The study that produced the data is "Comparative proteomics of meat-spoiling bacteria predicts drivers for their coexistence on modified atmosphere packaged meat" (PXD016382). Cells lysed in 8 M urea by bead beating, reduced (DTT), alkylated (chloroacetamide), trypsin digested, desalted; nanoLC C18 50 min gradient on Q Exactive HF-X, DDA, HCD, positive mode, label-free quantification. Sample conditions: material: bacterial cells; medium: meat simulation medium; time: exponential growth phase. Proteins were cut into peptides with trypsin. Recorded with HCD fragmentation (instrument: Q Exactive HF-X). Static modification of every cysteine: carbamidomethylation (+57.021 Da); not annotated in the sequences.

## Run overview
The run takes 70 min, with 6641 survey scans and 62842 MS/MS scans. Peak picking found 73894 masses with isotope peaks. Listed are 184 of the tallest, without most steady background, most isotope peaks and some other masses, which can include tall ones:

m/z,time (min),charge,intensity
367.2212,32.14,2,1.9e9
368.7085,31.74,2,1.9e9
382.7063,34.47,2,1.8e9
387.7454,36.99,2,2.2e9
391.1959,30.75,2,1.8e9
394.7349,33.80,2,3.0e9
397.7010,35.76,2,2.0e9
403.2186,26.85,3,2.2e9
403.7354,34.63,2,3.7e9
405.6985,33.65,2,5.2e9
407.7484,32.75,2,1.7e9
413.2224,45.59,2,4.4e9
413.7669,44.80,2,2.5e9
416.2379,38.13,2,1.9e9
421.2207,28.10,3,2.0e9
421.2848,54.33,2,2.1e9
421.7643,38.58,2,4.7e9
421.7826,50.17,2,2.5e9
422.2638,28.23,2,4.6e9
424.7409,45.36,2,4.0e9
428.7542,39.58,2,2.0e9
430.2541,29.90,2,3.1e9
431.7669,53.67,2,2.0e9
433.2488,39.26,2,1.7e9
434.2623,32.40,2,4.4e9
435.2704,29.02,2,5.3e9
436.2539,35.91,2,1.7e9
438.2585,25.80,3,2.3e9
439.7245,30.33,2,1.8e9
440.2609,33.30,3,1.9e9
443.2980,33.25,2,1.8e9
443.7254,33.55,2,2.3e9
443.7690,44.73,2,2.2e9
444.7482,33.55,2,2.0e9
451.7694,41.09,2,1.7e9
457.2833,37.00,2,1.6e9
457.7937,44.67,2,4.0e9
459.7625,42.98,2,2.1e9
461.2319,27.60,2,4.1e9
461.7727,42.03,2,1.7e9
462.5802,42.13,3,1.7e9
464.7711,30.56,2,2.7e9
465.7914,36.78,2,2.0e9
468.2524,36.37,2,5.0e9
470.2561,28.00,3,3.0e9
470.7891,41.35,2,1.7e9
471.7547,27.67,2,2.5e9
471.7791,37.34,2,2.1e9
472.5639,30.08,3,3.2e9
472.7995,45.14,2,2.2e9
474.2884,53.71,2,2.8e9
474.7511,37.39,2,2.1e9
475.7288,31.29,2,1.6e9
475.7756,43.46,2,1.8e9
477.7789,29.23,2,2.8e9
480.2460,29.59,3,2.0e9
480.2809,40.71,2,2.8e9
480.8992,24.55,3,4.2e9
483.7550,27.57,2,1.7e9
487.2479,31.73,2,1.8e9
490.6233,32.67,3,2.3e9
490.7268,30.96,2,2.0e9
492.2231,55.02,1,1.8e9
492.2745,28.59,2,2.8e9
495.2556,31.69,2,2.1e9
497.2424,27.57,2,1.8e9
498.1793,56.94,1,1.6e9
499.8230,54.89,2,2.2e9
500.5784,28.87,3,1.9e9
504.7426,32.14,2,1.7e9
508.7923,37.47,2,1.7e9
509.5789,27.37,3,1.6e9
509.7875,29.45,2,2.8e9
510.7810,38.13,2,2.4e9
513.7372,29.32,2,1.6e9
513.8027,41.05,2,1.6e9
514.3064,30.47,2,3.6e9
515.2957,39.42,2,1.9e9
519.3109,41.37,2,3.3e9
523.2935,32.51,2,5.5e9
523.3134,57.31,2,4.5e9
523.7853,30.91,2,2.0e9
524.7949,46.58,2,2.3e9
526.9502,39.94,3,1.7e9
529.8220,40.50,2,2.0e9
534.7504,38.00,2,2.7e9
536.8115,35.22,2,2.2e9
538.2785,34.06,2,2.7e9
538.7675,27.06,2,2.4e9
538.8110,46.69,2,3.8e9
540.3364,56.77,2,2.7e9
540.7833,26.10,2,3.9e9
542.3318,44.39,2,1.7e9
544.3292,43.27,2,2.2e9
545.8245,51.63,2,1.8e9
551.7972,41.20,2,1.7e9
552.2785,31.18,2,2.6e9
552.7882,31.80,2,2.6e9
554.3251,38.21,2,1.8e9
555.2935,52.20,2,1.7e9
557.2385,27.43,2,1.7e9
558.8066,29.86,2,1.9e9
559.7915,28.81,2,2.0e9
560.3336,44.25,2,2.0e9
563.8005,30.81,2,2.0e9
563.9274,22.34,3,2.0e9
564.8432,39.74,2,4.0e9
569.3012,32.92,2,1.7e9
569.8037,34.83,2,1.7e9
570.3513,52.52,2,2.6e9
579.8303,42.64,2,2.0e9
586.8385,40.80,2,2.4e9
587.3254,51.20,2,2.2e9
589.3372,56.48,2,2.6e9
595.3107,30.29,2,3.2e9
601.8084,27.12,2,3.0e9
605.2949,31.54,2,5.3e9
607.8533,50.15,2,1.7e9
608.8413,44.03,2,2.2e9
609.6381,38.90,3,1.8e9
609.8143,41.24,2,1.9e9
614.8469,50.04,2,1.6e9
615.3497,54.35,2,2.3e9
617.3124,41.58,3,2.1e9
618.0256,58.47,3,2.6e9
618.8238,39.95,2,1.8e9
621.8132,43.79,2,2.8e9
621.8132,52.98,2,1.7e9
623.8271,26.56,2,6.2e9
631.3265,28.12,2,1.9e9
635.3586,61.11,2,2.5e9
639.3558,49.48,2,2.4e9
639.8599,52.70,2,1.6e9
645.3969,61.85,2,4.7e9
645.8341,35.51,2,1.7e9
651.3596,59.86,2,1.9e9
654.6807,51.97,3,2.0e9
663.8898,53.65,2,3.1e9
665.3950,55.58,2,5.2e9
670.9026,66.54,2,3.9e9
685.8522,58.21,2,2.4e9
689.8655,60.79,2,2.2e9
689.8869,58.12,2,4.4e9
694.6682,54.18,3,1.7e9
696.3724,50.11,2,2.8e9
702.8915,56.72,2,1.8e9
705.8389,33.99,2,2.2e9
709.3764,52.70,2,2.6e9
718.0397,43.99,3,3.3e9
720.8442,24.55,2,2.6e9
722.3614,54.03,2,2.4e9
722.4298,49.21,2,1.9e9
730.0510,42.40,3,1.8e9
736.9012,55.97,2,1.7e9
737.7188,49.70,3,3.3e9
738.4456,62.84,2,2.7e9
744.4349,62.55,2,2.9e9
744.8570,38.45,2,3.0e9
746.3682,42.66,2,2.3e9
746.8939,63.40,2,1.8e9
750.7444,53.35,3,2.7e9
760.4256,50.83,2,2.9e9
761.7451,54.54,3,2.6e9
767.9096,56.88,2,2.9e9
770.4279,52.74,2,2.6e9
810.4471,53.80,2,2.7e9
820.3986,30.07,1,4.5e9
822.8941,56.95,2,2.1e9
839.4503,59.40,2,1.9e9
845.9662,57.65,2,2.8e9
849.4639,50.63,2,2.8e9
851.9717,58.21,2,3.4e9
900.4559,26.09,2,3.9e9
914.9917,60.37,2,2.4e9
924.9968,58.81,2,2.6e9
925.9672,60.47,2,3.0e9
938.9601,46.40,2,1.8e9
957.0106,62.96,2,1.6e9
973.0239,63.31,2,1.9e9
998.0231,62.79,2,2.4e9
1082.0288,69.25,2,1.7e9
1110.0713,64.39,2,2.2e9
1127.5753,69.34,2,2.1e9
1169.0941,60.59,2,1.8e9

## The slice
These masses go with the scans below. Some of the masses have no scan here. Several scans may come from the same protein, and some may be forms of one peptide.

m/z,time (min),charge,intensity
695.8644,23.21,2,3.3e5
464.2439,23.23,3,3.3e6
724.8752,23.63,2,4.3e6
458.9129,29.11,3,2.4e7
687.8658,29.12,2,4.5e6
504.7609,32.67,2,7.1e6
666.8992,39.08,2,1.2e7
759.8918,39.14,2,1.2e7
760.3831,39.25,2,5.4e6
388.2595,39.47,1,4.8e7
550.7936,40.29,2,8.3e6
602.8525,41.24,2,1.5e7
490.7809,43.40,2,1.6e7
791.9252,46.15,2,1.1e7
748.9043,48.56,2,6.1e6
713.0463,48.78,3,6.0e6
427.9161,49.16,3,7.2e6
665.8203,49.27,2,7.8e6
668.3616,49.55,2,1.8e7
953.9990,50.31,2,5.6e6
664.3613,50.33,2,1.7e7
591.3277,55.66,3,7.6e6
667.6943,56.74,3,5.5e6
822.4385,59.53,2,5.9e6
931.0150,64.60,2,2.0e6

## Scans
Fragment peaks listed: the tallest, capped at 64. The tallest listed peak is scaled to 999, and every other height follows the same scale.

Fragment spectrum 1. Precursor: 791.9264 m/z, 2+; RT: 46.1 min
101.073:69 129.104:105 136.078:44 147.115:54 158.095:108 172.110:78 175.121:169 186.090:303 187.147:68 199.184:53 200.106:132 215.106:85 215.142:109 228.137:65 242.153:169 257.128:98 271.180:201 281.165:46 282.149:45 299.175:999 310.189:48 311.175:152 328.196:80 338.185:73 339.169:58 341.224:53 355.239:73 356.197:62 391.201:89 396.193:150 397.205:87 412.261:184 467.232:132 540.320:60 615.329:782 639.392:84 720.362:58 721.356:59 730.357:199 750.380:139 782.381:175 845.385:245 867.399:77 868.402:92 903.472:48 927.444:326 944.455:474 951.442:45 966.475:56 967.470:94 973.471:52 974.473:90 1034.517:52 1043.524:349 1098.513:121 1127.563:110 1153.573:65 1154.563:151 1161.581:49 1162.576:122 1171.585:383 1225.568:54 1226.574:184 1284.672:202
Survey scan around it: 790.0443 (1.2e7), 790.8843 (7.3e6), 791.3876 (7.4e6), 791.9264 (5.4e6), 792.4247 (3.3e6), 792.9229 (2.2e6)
Peak labels:
* 101.073 = immonium Q
* 158.095 = a2+
* 175.121 = y1+
* 186.090 = b2+
* 215.106 = int(VD)
* 228.137 = int(QV)
* 242.153 = int(IQ)
* 271.180 = a3+
* 281.165 = b3-H2O+
* 282.149 = b3-NH3+
* 299.175 = b3+
* 341.224 = int(IQV)
* 355.239 = int(LIQ)
* 412.261 = b4+
* 540.320 = b5+
* 615.329 = y6+
* 639.392 = b6+
* 730.357 = y7+
* 845.385 = y8+
* 944.455 = y9+
* 1043.524 = y10+
* 1153.573 = y11-H2O+
* 1154.563 = y11-NH3+
* 1171.585 = y11+
* 1284.672 = y12+
Top hit: NALIQVVDDPNGTAR
Conf.: 99%
Likely co-fragmented peptide: QAGVGAMVM[Oxidation]SEISER/2 at m/z 790.88, with b2+ 200.106, b3+ 257.128, b4+ 356.197, y3+ 391.201, y6+ 720.362, y7+ 867.399, y8+ 966.475, y11+ 1225.568

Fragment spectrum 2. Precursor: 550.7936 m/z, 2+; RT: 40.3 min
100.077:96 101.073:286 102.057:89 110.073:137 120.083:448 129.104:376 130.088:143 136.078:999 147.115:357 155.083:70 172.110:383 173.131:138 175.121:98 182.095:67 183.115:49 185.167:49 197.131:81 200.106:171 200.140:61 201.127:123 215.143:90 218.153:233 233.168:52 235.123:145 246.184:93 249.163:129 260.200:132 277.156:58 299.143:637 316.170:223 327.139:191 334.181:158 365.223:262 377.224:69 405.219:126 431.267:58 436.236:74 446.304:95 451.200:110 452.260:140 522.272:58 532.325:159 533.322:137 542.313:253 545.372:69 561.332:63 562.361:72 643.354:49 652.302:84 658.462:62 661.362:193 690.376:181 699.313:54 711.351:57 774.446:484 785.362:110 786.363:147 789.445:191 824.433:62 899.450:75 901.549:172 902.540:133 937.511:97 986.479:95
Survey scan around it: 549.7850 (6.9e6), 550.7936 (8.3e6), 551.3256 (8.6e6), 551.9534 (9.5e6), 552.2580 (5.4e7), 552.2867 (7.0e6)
Peak labels:
* 102.057 = immonium E
* 129.104 = y1-H2O+
* 130.088 = y1-NH3+
* 136.078 = immonium Y
* 147.115 = y1+
* 260.200 = y2+
* 299.143 = a2+
* 327.139 = b2+
* 431.267 = y4+
* 643.354 = y6-H2O+
* 652.302 = b5-H2O+
* 661.362 = y6+
* 774.446 = y7+
* 937.511 = y8+
Top hit: YYLETGNIK
Conf.: 99%
Likely co-fragmented peptide: QAIVEDVTVK/2 at m/z 551.32, with b2+ 200.106, y2+ 246.184, y4+ 446.304, y5+ 561.332, y6+ 690.376, y7+ 789.445

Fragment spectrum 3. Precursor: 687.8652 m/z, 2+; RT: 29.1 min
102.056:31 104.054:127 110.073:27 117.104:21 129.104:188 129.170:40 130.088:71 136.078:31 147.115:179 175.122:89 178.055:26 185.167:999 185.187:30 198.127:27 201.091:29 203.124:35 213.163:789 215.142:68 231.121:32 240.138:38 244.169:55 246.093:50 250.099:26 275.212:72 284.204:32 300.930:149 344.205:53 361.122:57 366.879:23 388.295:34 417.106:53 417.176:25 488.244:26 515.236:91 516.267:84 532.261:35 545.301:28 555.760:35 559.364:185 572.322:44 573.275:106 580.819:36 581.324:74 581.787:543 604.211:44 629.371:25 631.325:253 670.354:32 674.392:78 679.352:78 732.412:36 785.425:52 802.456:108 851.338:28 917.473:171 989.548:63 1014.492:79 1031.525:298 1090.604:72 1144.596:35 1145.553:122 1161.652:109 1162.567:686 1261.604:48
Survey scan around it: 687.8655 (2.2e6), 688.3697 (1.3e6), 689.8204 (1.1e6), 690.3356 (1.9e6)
Peak labels:
* 104.054 = immonium M
* 129.104 = y1-H2O+
* 130.088 = y1-NH3+
* 147.115 = y1+
* 185.167 = a2+
* 203.124 = int(VM-CO)
* 213.163 = b2+
* 231.121 = int(VM)
* 246.093 = int(MN)
* 275.212 = y2+
* 344.205 = b3+
* 361.122 = int(MND)
* 388.295 = y3+
* 516.267 = y9++
* 559.364 = y5+
* 573.275 = b5+
* 581.787 = y10++
* 631.325 = y11++
* 674.392 = y6+
* 679.352 = precursor-NH3++
* 785.425 = y7-NH3+
* 802.456 = y7+
* 917.473 = y8+
* 1014.492 = y9-NH3+
* 1031.525 = y9+
* 1162.567 = y10+
Top hit: IVMNDQDGNLKK
Conf.: 99%

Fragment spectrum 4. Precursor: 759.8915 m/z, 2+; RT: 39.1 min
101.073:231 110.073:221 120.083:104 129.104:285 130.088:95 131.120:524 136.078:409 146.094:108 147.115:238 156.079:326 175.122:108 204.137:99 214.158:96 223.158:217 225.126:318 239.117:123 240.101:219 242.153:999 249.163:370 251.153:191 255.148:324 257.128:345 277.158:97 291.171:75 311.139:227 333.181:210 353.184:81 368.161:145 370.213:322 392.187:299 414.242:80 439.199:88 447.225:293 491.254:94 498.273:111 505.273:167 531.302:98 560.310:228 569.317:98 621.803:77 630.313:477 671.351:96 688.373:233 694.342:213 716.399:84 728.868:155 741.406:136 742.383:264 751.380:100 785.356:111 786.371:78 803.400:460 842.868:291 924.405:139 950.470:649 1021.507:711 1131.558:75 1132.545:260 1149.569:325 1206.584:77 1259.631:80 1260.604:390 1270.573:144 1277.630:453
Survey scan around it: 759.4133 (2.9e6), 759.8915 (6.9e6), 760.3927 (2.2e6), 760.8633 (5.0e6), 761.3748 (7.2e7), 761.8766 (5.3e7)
Peak labels:
* 101.073 = immonium Q
* 120.083 = immonium F
* 129.104 = y1-H2O+
* 130.088 = y1-NH3+
* 147.115 = y1+
* 214.158 = a2+
* 225.126 = b2-NH3+
* 242.153 = b2+
* 257.128 = int(QQ)
* 333.181 = y3+
* 353.184 = b3-NH3+
* 370.213 = b3+
* 447.225 = y4+
* 498.273 = b4+
* 560.310 = y5+
* 569.317 = b5+
* 630.313 = y11-H2O++
* 671.351 = y6-NH3+
* 688.373 = y6+
* 694.342 = y12-H2O++
* 751.380 = precursor-NH3++
* 786.371 = y7-NH3+
* 803.400 = y7+
* 950.470 = y8+
* 1021.507 = y9+
* 1131.558 = y10-H2O+
* 1132.545 = y10-NH3+
* 1149.569 = y10+
* 1260.604 = y11-NH3+
* 1277.630 = y11+
Top hit: LQQQAFDQLNGEK
Conf.: 99%

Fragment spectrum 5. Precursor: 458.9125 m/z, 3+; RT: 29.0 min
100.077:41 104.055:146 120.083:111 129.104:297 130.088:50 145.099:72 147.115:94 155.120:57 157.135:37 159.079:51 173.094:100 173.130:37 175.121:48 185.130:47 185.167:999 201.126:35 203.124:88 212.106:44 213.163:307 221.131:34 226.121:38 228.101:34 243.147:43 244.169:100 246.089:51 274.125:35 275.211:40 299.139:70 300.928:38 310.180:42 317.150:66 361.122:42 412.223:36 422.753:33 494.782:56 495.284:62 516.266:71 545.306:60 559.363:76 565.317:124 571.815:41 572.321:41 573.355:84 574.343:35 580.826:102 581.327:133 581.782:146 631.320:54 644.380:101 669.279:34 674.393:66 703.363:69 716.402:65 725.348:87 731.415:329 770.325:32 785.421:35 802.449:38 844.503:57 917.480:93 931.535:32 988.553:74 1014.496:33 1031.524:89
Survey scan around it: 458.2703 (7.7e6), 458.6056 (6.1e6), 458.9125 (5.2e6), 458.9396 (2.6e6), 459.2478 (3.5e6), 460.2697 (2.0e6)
Same neutral mass as scan 3, in a different charge state and at about the same time. Shared peaks include scan 3's y5+, y6+, y7+, y8+, y9+, y9++, y10++ and y11++.
Peak labels:
* 104.055 = immonium M
* 129.104 = y1-H2O+
* 130.088 = y1-NH3+
* 147.115 = y1+
* 185.167 = a2+
* 213.163 = b2+
* 275.211 = y2+
* 361.122 = int(MND)
* 516.266 = y9++
* 559.363 = y5+
* 581.782 = y10++
* 631.320 = y11++
* 674.393 = y6+
* 785.421 = y7-NH3+
* 802.449 = y7+
* 917.480 = y8+
* 1014.496 = y9-NH3+
* 1031.524 = y9+
Top hit: IVMNDQDGNLKK
Conf.: 99%

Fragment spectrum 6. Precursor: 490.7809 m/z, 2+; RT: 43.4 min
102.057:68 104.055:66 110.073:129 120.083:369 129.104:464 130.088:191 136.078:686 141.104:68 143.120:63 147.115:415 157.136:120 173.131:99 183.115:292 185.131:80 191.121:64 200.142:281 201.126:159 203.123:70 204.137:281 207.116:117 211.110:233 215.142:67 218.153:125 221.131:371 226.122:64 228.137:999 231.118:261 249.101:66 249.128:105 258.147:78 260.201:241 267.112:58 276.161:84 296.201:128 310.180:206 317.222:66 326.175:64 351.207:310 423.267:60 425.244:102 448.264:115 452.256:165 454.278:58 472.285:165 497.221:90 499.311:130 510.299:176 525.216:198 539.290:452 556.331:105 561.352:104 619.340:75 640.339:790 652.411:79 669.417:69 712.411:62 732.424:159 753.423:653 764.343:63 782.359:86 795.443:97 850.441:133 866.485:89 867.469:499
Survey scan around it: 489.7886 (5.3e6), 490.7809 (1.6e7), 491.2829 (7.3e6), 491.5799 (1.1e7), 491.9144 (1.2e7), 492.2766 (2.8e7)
Peak labels:
* 120.083 = immonium F
* 129.104 = y1-H2O+
* 130.088 = y1-NH3+
* 147.115 = y1+
* 200.142 = a2+
* 204.137 = y2+
* 211.110 = b2-NH3+
* 215.142 = int(IT)
* 221.131 = int(TF-CO)
* 228.137 = b2+
* 231.118 = int(TF-H2O)
* 249.128 = int(TF)
* 351.207 = y3+
* 425.244 = b4-NH3+
* 452.256 = y4+
* 539.290 = y5+
* 640.339 = y6+
* 753.423 = y7+
* 850.441 = y8-NH3+
* 867.469 = y8+
Top hit: INITSTFGK
Conf.: 99%

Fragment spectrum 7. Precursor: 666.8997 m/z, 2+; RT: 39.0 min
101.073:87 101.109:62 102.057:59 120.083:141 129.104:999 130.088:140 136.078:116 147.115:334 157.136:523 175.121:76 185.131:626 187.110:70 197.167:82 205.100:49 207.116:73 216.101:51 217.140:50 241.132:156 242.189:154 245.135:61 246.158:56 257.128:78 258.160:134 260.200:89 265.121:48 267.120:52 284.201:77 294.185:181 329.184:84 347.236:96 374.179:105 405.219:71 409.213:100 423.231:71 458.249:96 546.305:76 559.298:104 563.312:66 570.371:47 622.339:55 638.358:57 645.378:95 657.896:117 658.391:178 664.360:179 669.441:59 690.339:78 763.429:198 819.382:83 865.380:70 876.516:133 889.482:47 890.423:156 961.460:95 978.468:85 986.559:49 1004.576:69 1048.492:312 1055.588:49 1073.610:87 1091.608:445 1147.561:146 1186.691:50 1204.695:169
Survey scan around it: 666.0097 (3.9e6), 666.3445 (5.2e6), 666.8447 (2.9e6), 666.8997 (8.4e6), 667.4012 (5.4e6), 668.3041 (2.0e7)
Peak labels:
* 101.073 = immonium Q
* 101.109 = a1+
* 102.057 = immonium E
* 129.104 = y1-H2O+
* 130.088 = y1-NH3+
* 147.115 = y1+
* 242.189 = b2+
* 260.200 = y2+
* 329.184 = int(LSQ)
* 347.236 = y3+
* 546.305 = y10++
* 563.312 = y5+
* 570.371 = b5+
* 657.896 = precursor-H2O++
* 658.391 = precursor-NH3++
* 664.360 = y6+
* 669.441 = b6+
* 763.429 = y7+
* 876.516 = y8+
* 986.559 = b9+
* 1004.576 = y9+
* 1055.588 = b10-H2O+
* 1091.608 = y10+
* 1186.691 = b11+
* 1204.695 = y11+
Top hit: KLSQLVTSESLK
Conf.: 99%

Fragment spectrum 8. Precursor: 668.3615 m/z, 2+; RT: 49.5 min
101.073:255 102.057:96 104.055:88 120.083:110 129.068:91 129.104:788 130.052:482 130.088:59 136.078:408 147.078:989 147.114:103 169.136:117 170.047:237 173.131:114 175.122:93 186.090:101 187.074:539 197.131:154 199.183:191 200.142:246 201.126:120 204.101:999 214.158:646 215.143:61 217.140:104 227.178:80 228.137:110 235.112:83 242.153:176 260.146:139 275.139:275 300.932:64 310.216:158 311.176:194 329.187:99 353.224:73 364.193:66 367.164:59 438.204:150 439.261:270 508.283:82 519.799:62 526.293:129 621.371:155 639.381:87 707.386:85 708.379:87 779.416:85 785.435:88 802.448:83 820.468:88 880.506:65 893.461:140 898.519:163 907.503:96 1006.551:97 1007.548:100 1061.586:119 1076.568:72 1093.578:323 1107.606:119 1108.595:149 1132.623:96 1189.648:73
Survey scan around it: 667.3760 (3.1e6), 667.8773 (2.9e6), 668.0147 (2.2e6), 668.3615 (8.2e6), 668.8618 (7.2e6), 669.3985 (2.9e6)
Peak labels:
* 101.073 = immonium Q
* 102.057 = immonium E
* 104.055 = immonium M
* 129.068 = y1-H2O+
* 130.052 = y1-NH3+
* 136.078 = immonium Y
* 147.078 = y1+
* 169.136 = int(PV-CO)
* 173.131 = int(SI-CO)
* 186.090 = y2-H2O+
* 187.074 = y2-NH3+
* 197.131 = int(PV)
* 201.126 = int(SI)
* 204.101 = y2+
* 235.112 = int(YA)
* 260.146 = b2+
* 275.139 = y3+
* 310.216 = int(PVL)
* 364.193 = int(SIY)
* 438.204 = y4+
* 439.261 = int(PVLE)
* 526.293 = int(PVLES)
* 639.381 = int(PVLESI)
* 785.435 = b7+
* 880.506 = b8-H2O+
* 898.519 = b8+
* 1061.586 = b9+
* 1076.568 = y10+
* 1132.623 = b10+
* 1189.648 = b11+
Top hit: MKPVLESIYAGQ
Conf.: 99%

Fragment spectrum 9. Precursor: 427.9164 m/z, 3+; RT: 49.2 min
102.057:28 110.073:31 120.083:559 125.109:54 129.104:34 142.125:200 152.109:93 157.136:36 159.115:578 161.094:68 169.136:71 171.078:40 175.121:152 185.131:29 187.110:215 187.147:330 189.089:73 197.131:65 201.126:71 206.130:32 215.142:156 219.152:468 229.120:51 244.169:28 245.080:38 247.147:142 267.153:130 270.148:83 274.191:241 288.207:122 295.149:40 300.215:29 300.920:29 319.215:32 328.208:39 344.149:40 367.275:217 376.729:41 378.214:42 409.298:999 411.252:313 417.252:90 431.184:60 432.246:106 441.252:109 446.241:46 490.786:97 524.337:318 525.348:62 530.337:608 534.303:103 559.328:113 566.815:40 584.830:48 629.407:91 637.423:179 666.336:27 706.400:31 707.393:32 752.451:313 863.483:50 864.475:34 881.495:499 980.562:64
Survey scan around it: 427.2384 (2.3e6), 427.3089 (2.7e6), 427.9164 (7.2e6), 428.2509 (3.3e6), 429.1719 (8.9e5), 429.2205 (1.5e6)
Peak labels:
* 102.057 = immonium E
* 110.073 = immonium H
* 175.121 = y1+
* 187.147 = a2+
* 197.131 = b2-H2O+
* 206.130 = y3++
* 215.142 = b2+
* 274.191 = y2+
* 319.215 = y5++
* 344.149 = int(VED)
* 376.729 = y6++
* 411.252 = y3+
* 431.184 = int(SVED)
* 432.246 = y7-H2O++
* 441.252 = y7++
* 490.786 = y8++
* 524.337 = y4+
* 534.303 = y9++
* 584.830 = y10++
* 637.423 = y5+
* 752.451 = y6+
* 863.483 = y7-H2O+
* 864.475 = y7-NH3+
* 881.495 = y7+
* 980.562 = y8+
Top hit: LTSVEDIIHVR
Conf.: 99%

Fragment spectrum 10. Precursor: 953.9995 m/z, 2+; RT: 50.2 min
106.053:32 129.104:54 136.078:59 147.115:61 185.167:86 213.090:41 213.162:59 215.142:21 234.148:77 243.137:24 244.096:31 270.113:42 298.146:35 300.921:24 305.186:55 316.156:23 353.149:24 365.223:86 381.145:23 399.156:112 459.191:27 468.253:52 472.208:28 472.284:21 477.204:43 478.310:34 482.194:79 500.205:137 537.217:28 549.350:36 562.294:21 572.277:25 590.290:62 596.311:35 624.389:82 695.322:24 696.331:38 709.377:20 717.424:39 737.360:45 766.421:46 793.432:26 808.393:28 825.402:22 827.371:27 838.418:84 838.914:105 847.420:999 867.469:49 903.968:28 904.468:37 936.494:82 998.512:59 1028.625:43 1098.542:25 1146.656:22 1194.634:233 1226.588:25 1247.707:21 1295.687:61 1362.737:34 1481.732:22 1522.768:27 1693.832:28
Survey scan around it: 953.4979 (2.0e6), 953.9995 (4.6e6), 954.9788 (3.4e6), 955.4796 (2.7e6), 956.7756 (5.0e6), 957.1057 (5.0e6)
Peak labels:
* 129.104 = y1-H2O+
* 136.078 = immonium Y
* 147.115 = y1+
* 185.167 = a2+
* 213.090 = int(PN[Deamidated])
* 213.162 = b2+
* 234.148 = y2+
* 270.113 = int(PN[Deamidated]G)
* 305.186 = y3+
* 399.156 = int(PN[Deamidated]GE)
* 468.253 = y4+
* 500.205 = int(PN[Deamidated]GET)
* 596.311 = y5+
* 766.421 = y7+
* 838.418 = y16-H2O++
* 838.914 = y16-NH3++
* 847.420 = y16++
* 867.469 = y8+
* 903.968 = y17++
* 904.468 = y17++ M+1
* 998.512 = y9+
* 1194.634 = y11+
* 1295.687 = y12+
* 1693.832 = y16+
Top hit: VLPN[Deamidated]GETPVMTGIQYASK selected as M+1
Conf.: 90%

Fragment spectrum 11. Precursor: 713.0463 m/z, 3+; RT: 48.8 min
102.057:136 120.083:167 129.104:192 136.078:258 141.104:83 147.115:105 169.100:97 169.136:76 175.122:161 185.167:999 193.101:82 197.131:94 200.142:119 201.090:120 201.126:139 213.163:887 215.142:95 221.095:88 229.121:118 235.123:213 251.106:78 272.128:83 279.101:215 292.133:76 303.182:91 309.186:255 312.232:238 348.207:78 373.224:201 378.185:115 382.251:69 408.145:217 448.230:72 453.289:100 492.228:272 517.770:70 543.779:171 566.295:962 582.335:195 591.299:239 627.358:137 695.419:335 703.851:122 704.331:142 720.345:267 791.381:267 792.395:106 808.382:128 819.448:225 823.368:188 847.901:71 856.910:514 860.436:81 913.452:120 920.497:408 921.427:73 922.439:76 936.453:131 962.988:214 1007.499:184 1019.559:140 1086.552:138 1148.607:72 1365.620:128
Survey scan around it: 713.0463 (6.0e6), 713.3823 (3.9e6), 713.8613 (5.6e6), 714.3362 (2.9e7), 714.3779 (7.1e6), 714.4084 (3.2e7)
Peak labels:
* 102.057 = immonium E
* 129.104 = y1-H2O+
* 147.115 = y1+
* 185.167 = a2+
* 200.142 = y2-H2O+
* 201.126 = y2-NH3+
* 213.163 = b2+
* 312.232 = b3+
* 348.207 = int(LPH)
* 378.185 = y3+
* 492.228 = y4+
* 591.299 = y5+
* 720.345 = y6+
* 791.381 = y7+
* 808.382 = y15++
* 847.901 = y16-H2O++
* 856.910 = y16++
* 913.452 = y17++
* 962.988 = y18++
* 1365.620 = y13+
Top hit: VLVLPHLGASTEEAEVNCAK
Conf.: 99%
Likely co-fragmented peptide: YDEVTGETILMR/2 at m/z 713.86, with y1+ 175.122, b2+ 279.101, b3+ 408.145, y7+ 819.448, y8+ 920.497, y10+ 1148.607

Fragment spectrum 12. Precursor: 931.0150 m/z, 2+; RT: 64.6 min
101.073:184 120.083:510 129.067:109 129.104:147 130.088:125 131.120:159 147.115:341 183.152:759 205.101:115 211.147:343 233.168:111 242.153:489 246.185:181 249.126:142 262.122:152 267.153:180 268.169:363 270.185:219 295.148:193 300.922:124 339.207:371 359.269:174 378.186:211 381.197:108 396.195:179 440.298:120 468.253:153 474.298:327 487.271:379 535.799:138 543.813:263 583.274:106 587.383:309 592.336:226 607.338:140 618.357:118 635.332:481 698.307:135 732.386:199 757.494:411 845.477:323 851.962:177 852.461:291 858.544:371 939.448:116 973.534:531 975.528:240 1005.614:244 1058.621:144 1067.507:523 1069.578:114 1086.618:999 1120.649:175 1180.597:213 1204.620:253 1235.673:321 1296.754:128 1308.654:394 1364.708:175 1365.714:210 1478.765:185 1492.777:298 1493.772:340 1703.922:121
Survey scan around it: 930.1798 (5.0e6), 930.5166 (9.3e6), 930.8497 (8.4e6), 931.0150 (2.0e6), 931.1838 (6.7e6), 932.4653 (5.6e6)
Peak labels:
* 270.185 = b3+
* 939.448 = y8+
* 1067.507 = y10+
* 1180.597 = y11+
* 1308.654 = y13+
* 1478.765 = y15+
Top hit: LGVIGLGAIGAMVANDAYR
Conf.: 90%
Likely co-fragmented peptide: LQANAHPIQLPIGAEDDFTGIIDLVK/3 at m/z 930.18, with y1+ 147.115, b2+ 242.153, y2+ 246.185, y3+ 359.269, y4+ 474.298, y5+ 587.383, b6+ 635.332, b7+ 732.386, y7+ 757.494, b8+ 845.477, y8+ 858.544, b9+ 973.534, y9+ 1005.614, b10+ 1086.618, y11+ 1235.673, b12+ 1296.754, y12+ 1364.708, y14+ 1492.777

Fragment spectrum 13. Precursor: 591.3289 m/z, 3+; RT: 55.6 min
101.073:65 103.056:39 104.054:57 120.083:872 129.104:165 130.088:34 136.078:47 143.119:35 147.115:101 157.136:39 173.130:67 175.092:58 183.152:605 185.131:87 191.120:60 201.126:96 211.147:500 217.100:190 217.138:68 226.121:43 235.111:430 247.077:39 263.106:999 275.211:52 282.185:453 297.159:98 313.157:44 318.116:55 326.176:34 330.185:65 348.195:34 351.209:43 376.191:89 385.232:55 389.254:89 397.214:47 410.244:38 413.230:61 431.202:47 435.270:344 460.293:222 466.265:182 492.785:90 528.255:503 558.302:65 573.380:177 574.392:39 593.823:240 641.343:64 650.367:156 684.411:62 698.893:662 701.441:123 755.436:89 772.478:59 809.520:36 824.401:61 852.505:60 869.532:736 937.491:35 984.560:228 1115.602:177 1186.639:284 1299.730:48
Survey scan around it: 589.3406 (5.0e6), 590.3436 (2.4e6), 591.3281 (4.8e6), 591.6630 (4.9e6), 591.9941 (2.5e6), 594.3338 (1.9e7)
Peak labels:
* 101.073 = immonium Q
* 104.054 = immonium M
* 120.083 = immonium F
* 129.104 = y1-H2O+
* 130.088 = y1-NH3+
* 147.115 = y1+
* 157.136 = int(LA-CO)
* 183.152 = int(LP-CO)
* 185.131 = int(LA)
* 211.147 = int(LP)
* 235.111 = a2+
* 247.077 = int(MD)
* 263.106 = b2+
* 275.211 = y2+
* 282.185 = int(PLA)
* 297.159 = int(PAQ)
* 318.116 = int(AMD)
* 326.176 = int(DLP)
* 348.195 = a3+
* 376.191 = b3+
* 389.254 = y3+
* 410.244 = int(PAQI)
* 413.230 = int(PLAM)
* 431.202 = int(LAMD)
* 435.270 = y8++
* 460.293 = y4+
* 466.265 = y13+++
* 492.785 = y9++
* 528.255 = int(PLAMD)
* 558.302 = y10++
* 573.380 = y5+
* 593.823 = y11++
* 650.367 = y12++
* 684.411 = y6-NH3+
* 698.893 = y13++
* 701.441 = y6+
* 755.436 = y14++
* 772.478 = y7+
* 852.505 = y8-NH3+
* 869.532 = y8+
* 984.560 = y9+
* 1115.602 = y10+
* 1186.639 = y11+
* 1299.730 = y12+
Top hit: FDLPLAMDPAQIANKK
Conf.: 99%

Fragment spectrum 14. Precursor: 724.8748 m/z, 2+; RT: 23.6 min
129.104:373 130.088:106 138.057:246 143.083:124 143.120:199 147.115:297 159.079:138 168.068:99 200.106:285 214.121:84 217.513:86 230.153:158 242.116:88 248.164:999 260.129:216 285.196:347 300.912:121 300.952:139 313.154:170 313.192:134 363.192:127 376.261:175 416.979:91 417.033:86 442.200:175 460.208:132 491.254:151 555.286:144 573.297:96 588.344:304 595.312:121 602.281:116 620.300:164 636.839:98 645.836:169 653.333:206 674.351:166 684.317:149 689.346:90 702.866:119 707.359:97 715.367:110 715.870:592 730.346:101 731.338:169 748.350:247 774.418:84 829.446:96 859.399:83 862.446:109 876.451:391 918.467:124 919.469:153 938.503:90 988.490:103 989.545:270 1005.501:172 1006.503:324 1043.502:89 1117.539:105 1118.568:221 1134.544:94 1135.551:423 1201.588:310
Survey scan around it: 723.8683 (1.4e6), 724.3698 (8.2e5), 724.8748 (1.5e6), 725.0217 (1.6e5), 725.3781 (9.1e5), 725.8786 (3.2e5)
Peak labels:
* 129.104 = y1-H2O+
* 130.088 = y1-NH3+
* 147.115 = y1+
* 159.079 = b2+
* 230.153 = y2-H2O+
* 242.116 = b3-H2O+
* 248.164 = y2+
* 260.129 = b3+
* 313.154 = b4-H2O+
* 363.192 = y3+
* 442.200 = b5-H2O+
* 460.208 = b5+
* 491.254 = y4+
* 555.286 = b6-H2O+
* 573.297 = b6+
* 595.312 = y10++
* 602.281 = y5-H2O+
* 620.300 = y5+
* 636.839 = y11-H2O++
* 645.836 = y11++
* 674.351 = y12++
* 715.870 = precursor-H2O++
* 730.346 = y6-H2O+
* 731.338 = y6-NH3+
* 748.350 = y6+
* 829.446 = b8+
* 876.451 = y7+
* 989.545 = y8+
* 1118.568 = y9+
* 1201.588 = b11+
Top hit: TGTAELKQEQDTK
Conf.: 99%

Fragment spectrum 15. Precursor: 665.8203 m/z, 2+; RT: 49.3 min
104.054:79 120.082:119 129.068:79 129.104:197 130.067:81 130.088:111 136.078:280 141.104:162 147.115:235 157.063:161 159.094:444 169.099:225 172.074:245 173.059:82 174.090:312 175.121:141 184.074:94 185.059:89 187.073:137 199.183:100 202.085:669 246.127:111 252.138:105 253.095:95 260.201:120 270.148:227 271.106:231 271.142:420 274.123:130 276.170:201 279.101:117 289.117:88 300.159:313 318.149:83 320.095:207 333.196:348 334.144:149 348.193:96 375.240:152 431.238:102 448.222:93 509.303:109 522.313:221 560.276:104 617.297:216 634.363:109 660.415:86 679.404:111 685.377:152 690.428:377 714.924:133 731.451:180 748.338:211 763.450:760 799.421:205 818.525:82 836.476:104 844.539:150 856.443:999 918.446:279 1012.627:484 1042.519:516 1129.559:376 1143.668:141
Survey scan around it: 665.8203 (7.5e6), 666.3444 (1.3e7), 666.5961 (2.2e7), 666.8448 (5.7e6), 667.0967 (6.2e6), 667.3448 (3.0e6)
Peak labels:
* 120.082 = immonium F
* 136.078 = immonium Y
* 159.094 = immonium W
* 174.090 = a2+
* 175.121 = y1+
* 184.074 = b2-H2O+
* 185.059 = b2-NH3+
* 202.085 = b2+
* 271.106 = b3-H2O+
* 276.170 = y2+
* 289.117 = b3+
* 375.240 = y3+
* 522.313 = y4+
* 685.377 = y5+
* 799.421 = y6+
* 856.443 = y7+
* 1042.519 = y8+
* 1129.559 = y9+
Top hit: NSSWGNYFVTR
Conf.: 99%
Likely co-fragmented peptide: NGVYDMDNNIPATITSHKPGYLIK/4 at m/z 666.10, with y1+ 147.115, b2+ 172.074, y2+ 260.201, b3+ 271.142, y6+ 690.428, y7+ 818.525, y10+ 1143.668

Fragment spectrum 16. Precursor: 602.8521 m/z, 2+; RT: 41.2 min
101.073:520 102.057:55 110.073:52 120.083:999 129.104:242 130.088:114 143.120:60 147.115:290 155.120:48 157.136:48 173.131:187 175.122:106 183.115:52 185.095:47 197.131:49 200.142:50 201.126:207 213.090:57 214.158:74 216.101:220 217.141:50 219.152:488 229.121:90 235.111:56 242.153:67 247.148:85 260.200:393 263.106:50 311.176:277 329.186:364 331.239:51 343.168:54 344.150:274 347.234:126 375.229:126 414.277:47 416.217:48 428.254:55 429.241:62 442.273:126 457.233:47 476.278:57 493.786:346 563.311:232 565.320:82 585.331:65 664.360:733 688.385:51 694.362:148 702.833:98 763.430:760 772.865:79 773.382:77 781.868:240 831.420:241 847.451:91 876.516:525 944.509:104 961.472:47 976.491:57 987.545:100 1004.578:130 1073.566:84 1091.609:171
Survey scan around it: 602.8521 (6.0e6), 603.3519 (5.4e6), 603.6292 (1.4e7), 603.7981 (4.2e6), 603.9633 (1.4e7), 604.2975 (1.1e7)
Against scan 7, the neutral mass is about 128.10 Da lighter. Shared peaks include scan 7's y2+, y3+, y5+, y6+, y7+, y8+, y9+ and y10+. Moved by the same mass: scan 7's b5+ to 442.273 (b4+ here).
Peak labels:
* 101.073 = immonium Q
* 102.057 = immonium E
* 129.104 = y1-H2O+
* 130.088 = y1-NH3+
* 147.115 = y1+
* 173.131 = a2+
* 183.115 = b2-H2O+
* 201.126 = b2+
* 214.158 = int(QL-CO)
* 216.101 = int(SQ)
* 242.153 = int(QL)
* 260.200 = y2+
* 311.176 = b3-H2O+
* 329.186 = b3+
* 347.234 = y3+
* 414.277 = a4+
* 428.254 = int(SQLV)
* 442.273 = b4+
* 476.278 = y4+
* 493.786 = y9-H2O++
* 563.311 = y5+
* 664.360 = y6+
* 763.430 = y7+
* 876.516 = y8+
* 987.545 = y9-NH3+
* 1004.578 = y9+
* 1091.609 = y10+
Top hit: LSQLVTSESLK
Conf.: 99%
Likely co-fragmented peptide: FVGTSDEELHENLYR/3 at m/z 603.63, with y1+ 175.122, b2+ 247.148, y4+ 565.320, y5+ 694.362, y6+ 831.420, y7+ 944.509

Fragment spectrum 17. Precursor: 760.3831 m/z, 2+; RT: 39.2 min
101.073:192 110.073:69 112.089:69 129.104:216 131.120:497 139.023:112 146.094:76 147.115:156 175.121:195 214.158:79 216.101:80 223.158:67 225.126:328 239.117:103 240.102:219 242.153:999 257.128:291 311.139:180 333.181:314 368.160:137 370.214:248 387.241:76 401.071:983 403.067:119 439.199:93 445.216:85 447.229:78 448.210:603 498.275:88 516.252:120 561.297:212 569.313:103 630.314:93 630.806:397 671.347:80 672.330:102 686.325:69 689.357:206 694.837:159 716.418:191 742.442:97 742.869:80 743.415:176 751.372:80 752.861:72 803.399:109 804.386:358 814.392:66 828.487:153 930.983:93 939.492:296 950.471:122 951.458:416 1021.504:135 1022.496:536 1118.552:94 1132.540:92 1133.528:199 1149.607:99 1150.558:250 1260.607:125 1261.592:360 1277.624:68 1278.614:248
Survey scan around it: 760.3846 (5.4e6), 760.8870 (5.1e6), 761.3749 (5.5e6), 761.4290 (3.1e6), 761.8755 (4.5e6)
Relative to scan 4, the neutral mass is about 0.98 Da heavier. The peaks in common include scan 4's b2+, b3+, b4+, b5+, y1+ and y3+. Moved by the same mass: that scan's y4+ to 448.210, y5+ to 561.297, y6+ to 689.357, y7+ to 804.386, y8+ to 951.458.
Peak labels:
* 101.073 = immonium Q
* 129.104 = y1-H2O+
* 147.115 = y1+
* 214.158 = a2+
* 225.126 = b2-NH3+
* 242.153 = b2+
* 257.128 = int(QQ)
* 333.181 = y3+
* 370.214 = b3+
* 448.210 = y4+
* 498.275 = b4+
* 561.297 = y5+
* 569.313 = b5+
* 630.806 = y11-H2O++
* 671.347 = y6-H2O+
* 672.330 = y6-NH3+
* 689.357 = y6+
* 694.837 = y12-H2O++
* 751.372 = precursor-H2O++
* 804.386 = y7+
* 814.392 = b7-NH3+
* 951.458 = y8+
* 1022.496 = y9+
* 1132.540 = y10-H2O+
* 1133.528 = y10-NH3+
* 1150.558 = y10+
* 1260.607 = y11-H2O+
* 1261.592 = y11-NH3+
* 1278.614 = y11+
Top hit: LQQQAFDQLN[Deamidated]GEK
Conf.: 99%

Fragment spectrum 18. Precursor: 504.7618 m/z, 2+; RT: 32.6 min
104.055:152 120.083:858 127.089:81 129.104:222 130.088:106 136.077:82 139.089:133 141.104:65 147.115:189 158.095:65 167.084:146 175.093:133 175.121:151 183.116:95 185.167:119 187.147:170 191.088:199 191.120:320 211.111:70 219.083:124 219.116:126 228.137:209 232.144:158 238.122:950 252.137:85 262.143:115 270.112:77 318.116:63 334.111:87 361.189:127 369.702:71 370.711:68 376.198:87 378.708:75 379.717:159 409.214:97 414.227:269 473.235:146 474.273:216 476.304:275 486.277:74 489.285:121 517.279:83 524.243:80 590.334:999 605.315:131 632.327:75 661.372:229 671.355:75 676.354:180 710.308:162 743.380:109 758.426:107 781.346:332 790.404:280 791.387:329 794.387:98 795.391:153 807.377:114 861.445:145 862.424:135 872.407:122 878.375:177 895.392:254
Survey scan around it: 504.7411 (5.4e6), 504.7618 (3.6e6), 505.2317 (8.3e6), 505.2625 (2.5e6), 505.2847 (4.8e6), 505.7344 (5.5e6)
Peak labels:
* 120.083 = immonium F
* 129.104 = y1-H2O+
* 130.088 = y1-NH3+
* 147.115 = y1+
* 191.120 = a2+
* 219.116 = b2+
* 262.143 = y2+
* 632.327 = y5+
* 790.404 = y7+
* 861.445 = y8+
Top hit: FAGTELQDK
Conf.: 99%
Likely co-fragmented peptide: M[Oxidation]ADAMIEGR/2 at m/z 505.23, with y1+ 175.121, b2+ 219.083, y2+ 232.144, b3+ 334.111, y3+ 361.189, y4+ 474.273, y5+ 605.315, y6+ 676.354, y7+ 791.387, y8+ 862.424

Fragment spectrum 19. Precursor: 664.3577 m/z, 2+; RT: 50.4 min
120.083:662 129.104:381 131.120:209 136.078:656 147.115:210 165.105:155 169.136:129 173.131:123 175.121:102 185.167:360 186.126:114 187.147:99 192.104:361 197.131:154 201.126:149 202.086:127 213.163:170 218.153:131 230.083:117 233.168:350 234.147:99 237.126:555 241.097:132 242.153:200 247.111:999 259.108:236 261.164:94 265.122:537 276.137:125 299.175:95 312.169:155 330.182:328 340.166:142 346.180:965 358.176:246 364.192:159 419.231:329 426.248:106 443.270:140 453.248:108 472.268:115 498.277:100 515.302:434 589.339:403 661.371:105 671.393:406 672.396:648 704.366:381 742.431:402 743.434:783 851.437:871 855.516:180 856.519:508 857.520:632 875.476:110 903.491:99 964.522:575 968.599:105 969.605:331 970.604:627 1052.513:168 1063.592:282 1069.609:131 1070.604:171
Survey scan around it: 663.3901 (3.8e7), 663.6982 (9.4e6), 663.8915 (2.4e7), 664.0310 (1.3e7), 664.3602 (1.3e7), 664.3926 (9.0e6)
Peak labels:
* 120.083 = immonium F
* 129.104 = y1-H2O+
* 136.078 = immonium Y
* 147.115 = y1+
* 173.131 = int(TV-CO)
* 185.167 = int(VI-CO)
* 201.126 = int(TV)
* 213.163 = int(VI)
* 233.168 = int(IF-CO)
* 234.147 = y2+
* 237.126 = a2+
* 247.111 = b2-H2O+
* 261.164 = int(IF)
* 265.122 = b2+
* 299.175 = int(INA)
* 346.180 = b3-H2O+
* 364.192 = b3+
* 419.231 = y4+
* 589.339 = y6+
* 704.366 = y7+
* 851.437 = y8+
* 964.522 = y9+
* 1063.592 = y10+
Top hit: YTVIFDGINASK
Conf.: 99%
Likely co-fragmented peptide: GGSGVLLAGVPGVSR/2 at m/z 663.39, with y1+ 175.121, b3+ 202.086, b4+ 259.108, b5+ 358.176, y5+ 515.302, y7+ 671.393, y8+ 742.431, y9+ 855.516, y10+ 968.599

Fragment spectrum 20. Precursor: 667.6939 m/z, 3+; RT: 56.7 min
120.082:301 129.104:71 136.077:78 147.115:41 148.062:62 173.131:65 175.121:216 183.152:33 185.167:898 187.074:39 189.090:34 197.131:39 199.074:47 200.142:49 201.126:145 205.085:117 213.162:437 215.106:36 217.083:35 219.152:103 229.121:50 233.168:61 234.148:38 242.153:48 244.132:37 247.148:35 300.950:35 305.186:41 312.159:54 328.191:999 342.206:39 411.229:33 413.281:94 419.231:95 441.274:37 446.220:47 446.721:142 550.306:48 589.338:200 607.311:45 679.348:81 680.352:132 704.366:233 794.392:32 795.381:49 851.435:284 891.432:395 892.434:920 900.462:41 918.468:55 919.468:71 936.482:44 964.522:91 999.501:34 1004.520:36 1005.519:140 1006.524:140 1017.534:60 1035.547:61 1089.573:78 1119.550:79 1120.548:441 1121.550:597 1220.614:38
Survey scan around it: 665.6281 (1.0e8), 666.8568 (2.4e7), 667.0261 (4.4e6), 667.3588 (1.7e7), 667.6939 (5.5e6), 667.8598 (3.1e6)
Peak labels:
* 120.082 = immonium F
* 129.104 = y1-H2O+
* 136.077 = immonium Y
* 147.115 = y1+
* 189.090 = a2+
* 199.074 = b2-H2O+
* 217.083 = b2+
* 234.148 = y2+
* 305.186 = y3+
* 312.159 = b3-H2O+
* 411.229 = b4-H2O+
* 419.231 = y4+
* 589.338 = y6+
* 704.366 = y7+
* 851.435 = y8+
* 918.468 = b8-H2O+
* 919.468 = b8-H2O+ M+1
* 936.482 = b8+
* 964.522 = y9+
* 1017.534 = b9-H2O+
* 1035.547 = b9+
Top hit: ESLVDKYTVIFDGINASK selected as M+2
Conf.: 99%

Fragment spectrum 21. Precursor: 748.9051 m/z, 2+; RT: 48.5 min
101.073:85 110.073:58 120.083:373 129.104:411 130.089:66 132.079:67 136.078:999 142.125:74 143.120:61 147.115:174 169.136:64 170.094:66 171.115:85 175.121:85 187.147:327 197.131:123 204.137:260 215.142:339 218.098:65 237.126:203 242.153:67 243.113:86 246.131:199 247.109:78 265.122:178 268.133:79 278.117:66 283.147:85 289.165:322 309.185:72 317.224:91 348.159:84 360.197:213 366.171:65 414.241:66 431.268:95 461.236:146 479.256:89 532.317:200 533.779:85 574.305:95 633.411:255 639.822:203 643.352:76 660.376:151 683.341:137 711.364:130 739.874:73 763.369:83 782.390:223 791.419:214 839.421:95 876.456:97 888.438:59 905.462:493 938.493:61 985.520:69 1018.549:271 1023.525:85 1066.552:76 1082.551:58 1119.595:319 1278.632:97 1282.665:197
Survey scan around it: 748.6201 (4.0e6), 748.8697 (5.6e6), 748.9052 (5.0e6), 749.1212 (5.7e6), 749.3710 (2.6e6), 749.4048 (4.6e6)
Peak labels:
* 101.073 = immonium Q
* 129.104 = y1-H2O+
* 130.089 = y1-NH3+
* 136.078 = immonium Y
* 143.120 = int(LG-CO)
* 147.115 = y1+
* 171.115 = int(LG)
* 187.147 = a2+
* 197.131 = b2-H2O+
* 204.137 = y2+
* 215.142 = b2+
* 237.126 = int(TY-CO)
* 247.109 = int(TY-H2O)
* 265.122 = int(TY)
* 317.224 = y3+
* 348.159 = int(TYT-H2O)
* 360.197 = b3-H2O+
* 366.171 = int(TYT)
* 414.241 = y4-NH3+
* 431.268 = y4+
* 479.256 = b4+
* 532.317 = y5+
* 643.352 = y6-NH3+
* 660.376 = y6+
* 791.419 = y7+
* 888.438 = y8-NH3+
* 905.462 = y8+
* 1018.549 = y9+
* 1119.595 = y10+
* 1282.665 = y11+
Top hit: LTYTLNMQTNLGK
Conf.: 99%
Likely co-fragmented peptide: VKSDADFIFYNQPTSPDGAVQHLGDNR/4 at m/z 748.62, with y1+ 175.121, y2+ 289.165, y5+ 574.305, y6+ 711.364, b7+ 763.369, y7+ 839.421, b8+ 876.456, y8+ 938.493, b9+ 1023.525, y10+ 1066.552, y12+ 1278.632

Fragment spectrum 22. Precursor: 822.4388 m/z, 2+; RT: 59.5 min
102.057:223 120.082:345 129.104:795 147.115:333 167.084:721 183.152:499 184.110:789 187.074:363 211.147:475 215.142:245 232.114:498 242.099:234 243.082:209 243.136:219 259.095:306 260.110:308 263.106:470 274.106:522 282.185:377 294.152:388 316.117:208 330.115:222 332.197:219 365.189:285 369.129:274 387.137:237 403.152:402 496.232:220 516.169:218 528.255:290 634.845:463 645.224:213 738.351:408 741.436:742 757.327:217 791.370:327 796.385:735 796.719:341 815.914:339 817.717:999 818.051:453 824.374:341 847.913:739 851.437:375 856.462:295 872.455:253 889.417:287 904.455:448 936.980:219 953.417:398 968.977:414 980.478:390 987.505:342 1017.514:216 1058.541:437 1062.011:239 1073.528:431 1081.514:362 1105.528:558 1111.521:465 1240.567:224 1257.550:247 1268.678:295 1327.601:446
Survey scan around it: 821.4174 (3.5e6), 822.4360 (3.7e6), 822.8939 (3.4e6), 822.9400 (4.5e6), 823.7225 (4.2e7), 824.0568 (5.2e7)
Against scan 13, this peptide measures about 128.10 Da lighter. Recurring here: scan 13's b2+ and y1+. Moved by the same mass: scan 13's y4+ to 332.197 (y3+ here), y8+ to 741.436 (y7+ here), y9+ to 856.462 (y8+ here), y10+ to 987.505 (y9+ here), y11+ to 1058.541 (y10+ here).
Peak labels:
* 120.082 = immonium F
* 129.104 = y1-H2O+
* 147.115 = y1+
* 263.106 = b2+
* 332.197 = y3+
* 634.845 = y12++
* 741.436 = y7+
* 856.462 = y8+
* 987.505 = y9+
* 1058.541 = y10+
* 1268.678 = y12+
Top hit: FDLPLAMDPAQIANK
Conf.: 99%
Likely co-fragmented peptide: FGISEMEITDEAFR/2 at m/z 822.89, with y6+ 738.351, y7+ 851.437, y8+ 980.478, y9+ 1111.521, y10+ 1240.567, y11+ 1327.601

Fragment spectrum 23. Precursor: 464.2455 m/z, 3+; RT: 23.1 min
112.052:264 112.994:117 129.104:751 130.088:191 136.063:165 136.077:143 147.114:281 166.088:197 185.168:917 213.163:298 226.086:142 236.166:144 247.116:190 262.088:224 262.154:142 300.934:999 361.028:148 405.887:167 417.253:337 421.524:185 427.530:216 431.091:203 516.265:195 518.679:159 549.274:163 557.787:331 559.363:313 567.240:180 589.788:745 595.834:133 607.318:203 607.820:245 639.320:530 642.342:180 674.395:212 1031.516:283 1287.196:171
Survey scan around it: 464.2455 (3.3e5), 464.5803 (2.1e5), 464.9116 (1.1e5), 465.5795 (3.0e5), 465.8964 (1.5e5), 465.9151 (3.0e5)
Compared with scan 3, this peptide measures about 16.00 Da heavier. Recurring here: scan 3's b2+, y1+, y5+, y6+, y9+ and y9++. Shifted by that mass, divided by the ion's charge: scan 3's y10++ to 589.788, y11++ to 639.320.
Peak labels:
* 129.104 = y1-H2O+
* 130.088 = y1-NH3+
* 147.114 = y1+
* 185.168 = a2+
* 213.163 = b2+
* 516.265 = y9++
* 557.787 = y10-CH4SO++
* 559.363 = y5+
* 589.788 = y10++
* 607.318 = y11-CH4SO++
* 607.820 = y11-CH4SO++ M+1
* 639.320 = y11++
* 674.395 = y6+
* 1031.516 = y9+
Top hit: IVM[Oxidation]NDQDGNLKK
Conf.: 99%

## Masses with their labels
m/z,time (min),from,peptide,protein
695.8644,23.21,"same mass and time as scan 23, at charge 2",IVM[Oxidation]NDQDGNLKK,Penicillin-binding transpeptidase domain-containing protein (A0AAW9JLF4)
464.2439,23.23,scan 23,IVM[Oxidation]NDQDGNLKK,Penicillin-binding transpeptidase domain-containing protein (A0AAW9JLF4)
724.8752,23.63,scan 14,TGTAELKQEQDTK,Penicillin-binding transpeptidase domain-containing protein (A0AAW9JLF4)
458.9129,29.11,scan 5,IVMNDQDGNLKK,Penicillin-binding transpeptidase domain-containing protein (A0AAW9JLF4)
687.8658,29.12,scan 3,IVMNDQDGNLKK,Penicillin-binding transpeptidase domain-containing protein (A0AAW9JLF4)
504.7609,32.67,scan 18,FAGTELQDK,D-3-phosphoglycerate dehydrogenase (A0AAW9JU40)
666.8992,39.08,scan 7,KLSQLVTSESLK,Penicillin-binding transpeptidase domain-containing protein (A0AAW9JLF4)
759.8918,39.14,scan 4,LQQQAFDQLNGEK,Penicillin-binding transpeptidase domain-containing protein (A0AAW9JLF4)
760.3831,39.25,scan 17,LQQQAFDQLN[Deamidated]GEK,Penicillin-binding transpeptidase domain-containing protein (A0AAW9JLF4)
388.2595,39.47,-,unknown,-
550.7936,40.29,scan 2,YYLETGNIK,D-3-phosphoglycerate dehydrogenase (A0AAW9JU40)
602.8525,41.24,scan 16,LSQLVTSESLK,Penicillin-binding transpeptidase domain-containing protein (A0AAW9JLF4)
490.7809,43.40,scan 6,INITSTFGK,Penicillin-binding transpeptidase domain-containing protein (A0AAW9JLF4)
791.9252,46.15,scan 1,NALIQVVDDPNGTAR,Penicillin-binding transpeptidase domain-containing protein (A0AAW9JLF4)
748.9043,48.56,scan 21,LTYTLNMQTNLGK,Penicillin-binding transpeptidase domain-containing protein (A0AAW9JLF4)
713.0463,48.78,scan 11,VLVLPHLGASTEEAEVNCAK,D-3-phosphoglycerate dehydrogenase (A0AAW9JU40)
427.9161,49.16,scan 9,LTSVEDIIHVR,D-3-phosphoglycerate dehydrogenase (A0AAW9JU40)
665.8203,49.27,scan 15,NSSWGNYFVTR,Penicillin-binding transpeptidase domain-containing protein (A0AAW9JLF4)
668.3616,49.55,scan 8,MKPVLESIYAGQ,Penicillin-binding transpeptidase domain-containing protein (A0AAW9JLF4)
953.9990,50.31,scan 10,VLPN[Deamidated]GETPVMTGIQYASK selected as M+1,Penicillin-binding transpeptidase domain-containing protein (A0AAW9JLF4)
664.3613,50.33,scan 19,YTVIFDGINASK,Penicillin-binding transpeptidase domain-containing protein (A0AAW9JLF4)
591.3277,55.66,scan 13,FDLPLAMDPAQIANKK,Penicillin-binding transpeptidase domain-containing protein (A0AAW9JLF4)
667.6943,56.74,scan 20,ESLVDKYTVIFDGINASK selected as M+2,Penicillin-binding transpeptidase domain-containing protein (A0AAW9JLF4)
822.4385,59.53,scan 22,FDLPLAMDPAQIANK,Penicillin-binding transpeptidase domain-containing protein (A0AAW9JLF4)
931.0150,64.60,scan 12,LGVIGLGAIGAMVANDAYR,D-3-phosphoglycerate dehydrogenase (A0AAW9JU40)

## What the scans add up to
- Scans 1, 3, 4, 5, 6, 7, 8, 10, 13, 14, 15, 16, 17, 19, 20, 21, 22 and 23: 15 peptides of Penicillin-binding transpeptidase domain-containing protein (RAK27_00965, A0AAW9JLF4). These scans cover residues 62-73, 80-97, 116-128, 164-172, 243-260, 319-330, 351-363, 454-464, 510-525, 591-605, 618-630 and 665-676 of its 676 residues.
- Scans 2, 9, 11, 12 and 18: 5 peptides of D-3-phosphoglycerate dehydrogenase (RAK27_00855, A0AAW9JU40). These scans cover residues 130-138, 140-158, 267-286, 294-302 and 378-388 of its 397 residues.